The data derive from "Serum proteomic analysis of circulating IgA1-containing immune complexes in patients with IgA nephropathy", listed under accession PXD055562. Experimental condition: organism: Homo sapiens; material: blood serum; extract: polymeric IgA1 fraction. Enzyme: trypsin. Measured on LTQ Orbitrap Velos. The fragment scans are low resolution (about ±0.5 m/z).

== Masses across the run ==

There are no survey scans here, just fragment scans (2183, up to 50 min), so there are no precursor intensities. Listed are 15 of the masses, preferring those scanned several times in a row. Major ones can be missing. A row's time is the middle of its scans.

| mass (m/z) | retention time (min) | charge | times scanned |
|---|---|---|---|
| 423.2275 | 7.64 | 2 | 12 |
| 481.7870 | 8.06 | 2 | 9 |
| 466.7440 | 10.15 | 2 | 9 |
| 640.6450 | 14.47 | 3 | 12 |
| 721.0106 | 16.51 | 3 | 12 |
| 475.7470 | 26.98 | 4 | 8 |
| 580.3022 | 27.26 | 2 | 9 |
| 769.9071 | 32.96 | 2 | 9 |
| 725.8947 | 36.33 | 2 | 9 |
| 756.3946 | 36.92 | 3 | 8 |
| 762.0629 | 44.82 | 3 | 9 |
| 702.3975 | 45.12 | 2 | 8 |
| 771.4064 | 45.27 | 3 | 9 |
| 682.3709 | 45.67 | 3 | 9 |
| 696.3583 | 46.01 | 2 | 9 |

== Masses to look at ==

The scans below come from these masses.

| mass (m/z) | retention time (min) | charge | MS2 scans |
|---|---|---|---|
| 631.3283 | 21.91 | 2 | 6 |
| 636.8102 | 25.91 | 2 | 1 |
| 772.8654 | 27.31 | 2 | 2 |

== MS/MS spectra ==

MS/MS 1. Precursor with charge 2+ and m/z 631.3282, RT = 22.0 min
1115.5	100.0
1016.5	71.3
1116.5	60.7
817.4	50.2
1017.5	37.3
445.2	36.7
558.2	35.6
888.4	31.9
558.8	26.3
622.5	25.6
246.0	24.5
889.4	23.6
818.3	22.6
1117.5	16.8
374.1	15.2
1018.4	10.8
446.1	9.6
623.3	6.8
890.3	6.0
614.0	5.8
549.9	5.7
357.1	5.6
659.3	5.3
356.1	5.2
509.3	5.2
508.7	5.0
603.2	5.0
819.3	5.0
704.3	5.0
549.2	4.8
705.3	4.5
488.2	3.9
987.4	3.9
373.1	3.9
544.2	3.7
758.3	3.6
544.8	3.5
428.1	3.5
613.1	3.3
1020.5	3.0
Interpretation: KLMDDTIAQVQ 99%
Matched peaks: y2 = 246.0; y3 = 374.1; y4 = 445.2; y5 = 558.2; y6 = 659.3; y8 = 889.4; y9 = 1020.5; b3 = 373.1; b4 = 488.2; b5 = 603.2; b6 = 704.3; b7 = 817.4; b8 = 888.4; b9 = 1016.5; b9++ = 508.7; b10 = 1115.5; y3-NH3 = 357.1; y4-NH3 = 428.1; p-H2O++ = 622.5; y4 isotope = 446.1; b7 isotope = 818.3; y8 isotope = 890.3; b9 isotope = 1017.5; b10 isotope = 1116.5

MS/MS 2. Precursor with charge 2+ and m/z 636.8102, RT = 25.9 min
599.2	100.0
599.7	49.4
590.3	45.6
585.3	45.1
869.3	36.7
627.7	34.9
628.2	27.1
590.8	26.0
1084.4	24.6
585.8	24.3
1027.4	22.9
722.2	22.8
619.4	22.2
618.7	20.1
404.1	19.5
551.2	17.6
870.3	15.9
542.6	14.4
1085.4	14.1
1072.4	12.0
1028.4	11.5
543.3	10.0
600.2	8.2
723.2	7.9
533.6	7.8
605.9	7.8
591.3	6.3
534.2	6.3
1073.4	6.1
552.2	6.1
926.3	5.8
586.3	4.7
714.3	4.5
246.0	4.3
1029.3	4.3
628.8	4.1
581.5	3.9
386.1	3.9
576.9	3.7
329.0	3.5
Interpretation: VTDKDYFGTGLG 99%
Matched peaks: y3 = 246.0; y5 = 404.1; y6 = 551.2; y7 = 714.3; y10 = 1072.4; b6 = 722.2; b7 = 869.3; b8 = 926.3; b9 = 1027.4; b10 = 1084.4; b10++ = 542.6; b11++ = 599.2; y4-H2O = 329.0; y5-H2O = 386.1; p-H2O++ = 627.7; y6 isotope = 552.2; b6 isotope = 723.2; b7 isotope = 870.3; b9 isotope = 1028.4; y10 isotope = 1073.4; b10 isotope = 1085.4

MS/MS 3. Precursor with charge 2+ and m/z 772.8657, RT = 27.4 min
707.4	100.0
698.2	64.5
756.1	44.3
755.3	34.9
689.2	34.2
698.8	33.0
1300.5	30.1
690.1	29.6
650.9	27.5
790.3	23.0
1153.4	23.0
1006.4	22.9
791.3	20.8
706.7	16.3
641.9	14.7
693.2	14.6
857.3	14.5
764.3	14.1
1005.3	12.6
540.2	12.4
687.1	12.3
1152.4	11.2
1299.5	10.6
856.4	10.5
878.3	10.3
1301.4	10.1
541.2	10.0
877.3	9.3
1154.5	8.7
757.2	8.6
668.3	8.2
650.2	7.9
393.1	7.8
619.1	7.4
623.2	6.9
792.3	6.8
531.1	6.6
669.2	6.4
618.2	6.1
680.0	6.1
Interpretation: TADKDSATSQFFIN 99%
Matched peaks: y3 = 393.1; y4 = 540.2; y5 = 668.3; y6 = 755.3; y7 = 856.4; b5 = 531.1; b6 = 618.2; b7 = 689.2; b8 = 790.3; b9 = 877.3; b10 = 1005.3; b11 = 1152.4; b12 = 1299.5; b13++ = 706.7

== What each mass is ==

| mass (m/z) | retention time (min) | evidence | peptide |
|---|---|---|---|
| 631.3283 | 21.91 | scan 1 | KLMDDTIAQVQ |
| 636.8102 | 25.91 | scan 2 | VTDKDYFGTGLG |
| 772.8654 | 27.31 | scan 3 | TADKDSATSQFFIN |